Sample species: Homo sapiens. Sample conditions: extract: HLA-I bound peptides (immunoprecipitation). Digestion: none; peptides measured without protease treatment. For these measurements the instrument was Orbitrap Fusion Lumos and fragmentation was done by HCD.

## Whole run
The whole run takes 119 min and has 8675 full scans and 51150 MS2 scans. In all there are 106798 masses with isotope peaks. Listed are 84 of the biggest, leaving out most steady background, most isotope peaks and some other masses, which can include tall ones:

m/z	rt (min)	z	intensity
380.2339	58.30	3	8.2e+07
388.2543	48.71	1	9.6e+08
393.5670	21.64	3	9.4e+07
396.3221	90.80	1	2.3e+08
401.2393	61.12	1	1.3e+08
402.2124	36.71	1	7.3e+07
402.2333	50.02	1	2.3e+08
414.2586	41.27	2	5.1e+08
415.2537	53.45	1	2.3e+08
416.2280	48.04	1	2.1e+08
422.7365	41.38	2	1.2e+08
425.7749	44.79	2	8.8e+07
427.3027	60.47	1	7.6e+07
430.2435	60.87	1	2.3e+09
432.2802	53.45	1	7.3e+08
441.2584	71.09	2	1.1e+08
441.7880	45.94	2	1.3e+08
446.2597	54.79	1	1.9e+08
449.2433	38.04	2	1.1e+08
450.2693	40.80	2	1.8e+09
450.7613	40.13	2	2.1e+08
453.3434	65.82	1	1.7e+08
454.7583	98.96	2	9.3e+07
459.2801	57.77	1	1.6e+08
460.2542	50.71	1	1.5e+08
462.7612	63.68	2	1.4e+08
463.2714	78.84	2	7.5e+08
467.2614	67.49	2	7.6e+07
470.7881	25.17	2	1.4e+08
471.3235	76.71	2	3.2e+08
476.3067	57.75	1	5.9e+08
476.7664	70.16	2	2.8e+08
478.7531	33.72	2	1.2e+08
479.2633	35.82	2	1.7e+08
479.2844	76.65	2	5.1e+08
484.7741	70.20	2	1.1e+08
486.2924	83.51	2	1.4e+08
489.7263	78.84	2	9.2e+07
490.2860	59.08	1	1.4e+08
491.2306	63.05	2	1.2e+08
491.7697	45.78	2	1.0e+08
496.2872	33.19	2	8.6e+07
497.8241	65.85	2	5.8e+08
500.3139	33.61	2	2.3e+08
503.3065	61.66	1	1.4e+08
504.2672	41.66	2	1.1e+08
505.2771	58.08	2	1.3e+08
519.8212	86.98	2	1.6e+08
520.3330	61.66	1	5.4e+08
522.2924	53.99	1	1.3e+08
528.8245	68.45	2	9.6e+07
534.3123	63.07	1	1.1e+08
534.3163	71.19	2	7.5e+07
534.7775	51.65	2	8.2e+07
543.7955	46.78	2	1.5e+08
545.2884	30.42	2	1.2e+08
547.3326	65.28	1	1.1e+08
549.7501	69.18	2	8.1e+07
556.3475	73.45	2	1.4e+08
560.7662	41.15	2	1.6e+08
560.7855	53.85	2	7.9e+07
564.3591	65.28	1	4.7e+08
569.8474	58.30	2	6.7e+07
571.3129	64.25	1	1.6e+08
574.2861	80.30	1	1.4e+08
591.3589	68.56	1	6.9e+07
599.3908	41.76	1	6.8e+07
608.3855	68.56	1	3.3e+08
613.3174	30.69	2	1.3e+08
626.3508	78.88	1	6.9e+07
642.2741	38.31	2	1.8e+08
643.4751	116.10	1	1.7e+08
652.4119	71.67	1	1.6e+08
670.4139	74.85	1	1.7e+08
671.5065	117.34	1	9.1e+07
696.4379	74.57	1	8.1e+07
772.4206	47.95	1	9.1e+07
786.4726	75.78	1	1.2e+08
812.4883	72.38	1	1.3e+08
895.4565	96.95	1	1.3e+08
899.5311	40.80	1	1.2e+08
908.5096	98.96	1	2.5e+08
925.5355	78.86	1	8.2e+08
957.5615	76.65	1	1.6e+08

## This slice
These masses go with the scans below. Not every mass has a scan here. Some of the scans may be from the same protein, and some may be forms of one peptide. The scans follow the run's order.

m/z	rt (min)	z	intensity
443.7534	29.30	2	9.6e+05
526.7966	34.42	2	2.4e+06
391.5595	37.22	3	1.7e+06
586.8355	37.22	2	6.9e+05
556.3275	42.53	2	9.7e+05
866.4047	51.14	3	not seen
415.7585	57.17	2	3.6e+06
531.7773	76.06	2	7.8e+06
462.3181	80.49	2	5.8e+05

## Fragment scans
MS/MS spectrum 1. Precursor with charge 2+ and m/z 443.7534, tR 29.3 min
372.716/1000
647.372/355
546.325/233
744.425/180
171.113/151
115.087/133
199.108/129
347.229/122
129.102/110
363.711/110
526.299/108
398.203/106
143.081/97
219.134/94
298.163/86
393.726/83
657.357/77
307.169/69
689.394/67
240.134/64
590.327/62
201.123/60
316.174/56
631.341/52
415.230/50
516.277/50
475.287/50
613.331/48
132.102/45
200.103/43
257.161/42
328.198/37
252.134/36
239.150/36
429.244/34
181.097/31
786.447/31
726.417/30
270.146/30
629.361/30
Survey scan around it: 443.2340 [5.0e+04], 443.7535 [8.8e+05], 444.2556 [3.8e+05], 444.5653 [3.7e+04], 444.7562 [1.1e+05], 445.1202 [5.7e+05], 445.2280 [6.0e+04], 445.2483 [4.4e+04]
Fragment matches:
y1 +L: 132.102
y2 +S: 219.134
y3 +K: 347.229
y4 +Q: 475.287
y5 +A: 546.325
y6 +T: 647.372
y7 +P: 744.425
y7++: 372.716
b2 +AA: 143.081
b3 +P: 240.134
y2-H2O: 201.123
y6-H2O: 629.361
y7-H2O: 726.417
y7-H2O++: 363.711
a2: 115.087
int. PT-CO: 171.113
int. PT-H2O: 181.097
int. PT: 199.108
int. AQ: 200.103
int. APT-H2O: 252.134
int. QK: 257.161
int. APT: 270.146
int. AQK: 328.198
int. PTAQ: 398.203
int. AQKS: 415.230
int. TAQK: 429.244
int. PTAQK: 526.299
int. PTAQKS: 613.331
Leading candidate: AAPTAQKSL
Estimated confidence: 99%
Source protein: Protein phosphatase 1 regulatory subunit 15B (PPP1R15B, Q5SWA1)

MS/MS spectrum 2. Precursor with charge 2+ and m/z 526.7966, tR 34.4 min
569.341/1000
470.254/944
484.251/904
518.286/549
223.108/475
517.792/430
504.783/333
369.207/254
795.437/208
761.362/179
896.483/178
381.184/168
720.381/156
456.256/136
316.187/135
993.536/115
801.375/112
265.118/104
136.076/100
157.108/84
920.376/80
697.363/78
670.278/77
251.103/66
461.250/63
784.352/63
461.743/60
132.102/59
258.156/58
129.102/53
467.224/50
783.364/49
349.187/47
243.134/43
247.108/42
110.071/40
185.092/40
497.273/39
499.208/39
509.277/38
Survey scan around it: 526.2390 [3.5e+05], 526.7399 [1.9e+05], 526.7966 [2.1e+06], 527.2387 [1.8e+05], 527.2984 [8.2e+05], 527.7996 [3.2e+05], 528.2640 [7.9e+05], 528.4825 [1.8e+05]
Fragment matches:
y1 +L: 132.102
y3 +PS: 316.187
y5 +PR: 569.341
y7 +PE: 795.437
y8 +T: 896.483
b2 +RT: 258.156
b4 +PE: 484.251
b6++ +PR: 369.207
b8++ +PS: 461.250
b4-NH3: 467.224
b6-NH3: 720.381
a4: 456.256
parent-H2O++: 517.792
parent-NH3++: 518.286
int. PS: 185.092
Leading candidate: RTPEPRPSL
Estimated confidence: 99%
Source protein: N-acetylmuramoyl-L-alanine amidase (PGLYRP2, Q96PD5)

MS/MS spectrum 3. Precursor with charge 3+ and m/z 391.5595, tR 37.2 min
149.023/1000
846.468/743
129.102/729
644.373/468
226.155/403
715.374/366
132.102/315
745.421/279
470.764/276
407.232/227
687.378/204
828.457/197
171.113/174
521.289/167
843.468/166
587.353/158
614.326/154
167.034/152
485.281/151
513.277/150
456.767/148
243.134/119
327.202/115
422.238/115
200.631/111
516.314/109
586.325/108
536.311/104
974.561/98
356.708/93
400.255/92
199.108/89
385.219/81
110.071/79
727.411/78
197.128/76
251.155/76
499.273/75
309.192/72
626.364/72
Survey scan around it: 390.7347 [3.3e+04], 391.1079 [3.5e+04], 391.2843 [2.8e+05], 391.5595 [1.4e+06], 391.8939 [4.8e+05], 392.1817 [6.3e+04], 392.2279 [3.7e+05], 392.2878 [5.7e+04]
Fragment matches:
y1 +L: 132.102
y4 +RVE: 516.314
y5 +A: 587.353
y6 +G: 644.373
y7 +T: 745.421
y8 +T: 846.468
y9 +K: 974.561
y10++ +P: 536.311
b2 +TP: 199.108
b3 +K: 327.202
b6 +TTG: 586.325
b8++ +AR: 407.232
b9++ +V: 456.767
b10++ +E: 521.289
y2-H2O: 243.134
y6-H2O: 626.364
y7-H2O: 727.411
y8-H2O: 828.457
b3-H2O: 309.192
a2: 171.113
int. PK: 226.155
int. RVE: 385.219
Leading candidate: TPKTTGARVEL
Estimated confidence: 99%
Source protein: 2',3'-cyclic-nucleotide 3'-phosphodiesterase (CNP, P09543)

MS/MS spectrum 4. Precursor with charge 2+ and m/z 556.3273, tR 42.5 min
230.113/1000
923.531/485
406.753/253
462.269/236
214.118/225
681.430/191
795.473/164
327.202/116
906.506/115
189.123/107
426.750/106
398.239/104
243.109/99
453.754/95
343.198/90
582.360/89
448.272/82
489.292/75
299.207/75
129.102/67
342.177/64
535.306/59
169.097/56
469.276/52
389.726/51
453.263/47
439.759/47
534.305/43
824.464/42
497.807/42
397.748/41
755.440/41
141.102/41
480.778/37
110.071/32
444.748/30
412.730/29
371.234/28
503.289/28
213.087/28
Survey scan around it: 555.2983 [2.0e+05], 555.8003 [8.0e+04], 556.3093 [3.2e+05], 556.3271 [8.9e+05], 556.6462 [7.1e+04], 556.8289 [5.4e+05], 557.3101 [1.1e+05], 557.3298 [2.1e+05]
Fragment matches:
y2 +VA: 189.123
b2 +AP: 169.097
b4 +TK: 398.239
b5 +A: 469.276
b6 +L: 582.360
b7 +V: 681.430
b8 +N: 795.473
b9 +Q: 923.531
b9++: 462.269
b8-NH3++: 389.726
b9-NH3: 906.506
b9-H2O++: 453.263
b9-NH3++: 453.754
b10-NH3++: 503.289
a2: 141.102
int. VN: 214.118
int. NQ: 243.109
int. PTK: 327.202
int. VNQ: 342.177
Leading candidate: APTKALVNQVA
Estimated confidence: 99%
Source protein: Probable ATP-dependent RNA helicase DDX60 (DDX60, Q8IY21)

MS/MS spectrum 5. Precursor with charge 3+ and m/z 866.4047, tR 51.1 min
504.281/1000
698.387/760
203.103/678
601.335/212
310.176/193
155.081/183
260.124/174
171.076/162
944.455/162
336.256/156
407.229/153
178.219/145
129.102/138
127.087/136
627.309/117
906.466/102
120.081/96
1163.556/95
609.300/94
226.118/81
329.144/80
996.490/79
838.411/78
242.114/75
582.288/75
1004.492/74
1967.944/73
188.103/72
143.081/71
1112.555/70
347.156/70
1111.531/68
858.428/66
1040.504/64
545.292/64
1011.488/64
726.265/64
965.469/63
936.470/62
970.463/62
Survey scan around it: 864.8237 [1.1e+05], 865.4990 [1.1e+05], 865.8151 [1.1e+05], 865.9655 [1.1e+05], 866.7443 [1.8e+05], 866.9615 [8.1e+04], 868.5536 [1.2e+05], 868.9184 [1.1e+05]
Fragment matches: no ion series assigned
Leading candidate: no peptide assigned

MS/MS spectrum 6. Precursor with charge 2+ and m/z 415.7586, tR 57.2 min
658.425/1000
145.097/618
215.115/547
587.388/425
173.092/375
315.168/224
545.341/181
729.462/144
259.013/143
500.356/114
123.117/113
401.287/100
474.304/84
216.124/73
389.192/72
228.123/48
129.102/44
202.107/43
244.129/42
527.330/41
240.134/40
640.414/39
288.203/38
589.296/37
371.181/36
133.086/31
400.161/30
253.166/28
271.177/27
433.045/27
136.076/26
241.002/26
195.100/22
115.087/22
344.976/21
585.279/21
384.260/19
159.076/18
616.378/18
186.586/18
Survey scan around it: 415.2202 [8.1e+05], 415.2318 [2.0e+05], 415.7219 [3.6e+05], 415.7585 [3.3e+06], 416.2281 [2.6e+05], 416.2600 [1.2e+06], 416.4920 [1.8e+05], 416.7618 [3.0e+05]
Fragment matches:
y2 +RI: 288.203
y3 +L: 401.287
y4 +V: 500.356
y5 +S: 587.388
y6 +A: 658.425
y7 +A: 729.462
b2 +TA: 173.092
b3 +A: 244.129
y2-NH3: 271.177
y3-NH3: 384.260
y6-H2O: 640.414
a2: 145.097
int. AS: 159.076
Leading candidate: TAASVLRI
Estimated confidence: 98%
Source protein: Zinc finger and BTB domain-containing protein 45 (ZBTB45, Q96K62)

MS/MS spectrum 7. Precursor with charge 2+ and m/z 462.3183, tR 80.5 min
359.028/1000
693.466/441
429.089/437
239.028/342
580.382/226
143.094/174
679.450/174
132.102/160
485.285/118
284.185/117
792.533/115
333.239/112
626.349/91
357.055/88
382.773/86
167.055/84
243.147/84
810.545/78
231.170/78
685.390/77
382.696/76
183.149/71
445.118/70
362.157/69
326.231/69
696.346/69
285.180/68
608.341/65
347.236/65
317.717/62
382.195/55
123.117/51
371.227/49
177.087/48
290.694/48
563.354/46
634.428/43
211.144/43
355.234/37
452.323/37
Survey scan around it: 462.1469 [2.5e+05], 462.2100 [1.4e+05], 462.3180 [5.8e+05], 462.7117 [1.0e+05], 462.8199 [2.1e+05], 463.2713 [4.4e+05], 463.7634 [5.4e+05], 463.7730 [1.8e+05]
Fragment matches:
y1 +I: 132.102
y2 +V: 231.170
y7: 810.545
b2 +LP: 211.144
b4 +KI: 452.323
b5 +Q: 580.382
b5++: 290.694
b6 +L: 693.466
b6++: 347.236
b7 +V: 792.533
b5-NH3: 563.354
a2: 183.149
int. IQL: 355.234
int. PKIQLV: 679.450
Leading candidate: LPKIQLVI
Estimated confidence: 95%
Source protein: Cytochrome P450 26B1 (CYP26B1, Q9NR63)

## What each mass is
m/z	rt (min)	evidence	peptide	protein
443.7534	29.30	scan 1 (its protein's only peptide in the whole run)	AAPTAQKSL	PPP1R15B (rests on one peptide)
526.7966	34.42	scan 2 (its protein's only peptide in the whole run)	RTPEPRPSL	PGLYRP2 (rests on one peptide)
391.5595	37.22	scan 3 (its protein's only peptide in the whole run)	TPKTTGARVEL	CNP (rests on one peptide)
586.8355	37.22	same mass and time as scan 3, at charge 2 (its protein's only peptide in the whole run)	TPKTTGARVEL	CNP (rests on one peptide)
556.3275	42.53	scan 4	APTKALVNQVA	DDX60
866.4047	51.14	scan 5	not assigned	-
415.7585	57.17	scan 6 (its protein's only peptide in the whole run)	TAASVLRI	ZBTB45 (rests on one peptide)
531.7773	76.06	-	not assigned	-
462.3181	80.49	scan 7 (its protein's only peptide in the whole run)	LPKIQLVI	CYP26B1 (rests on one peptide)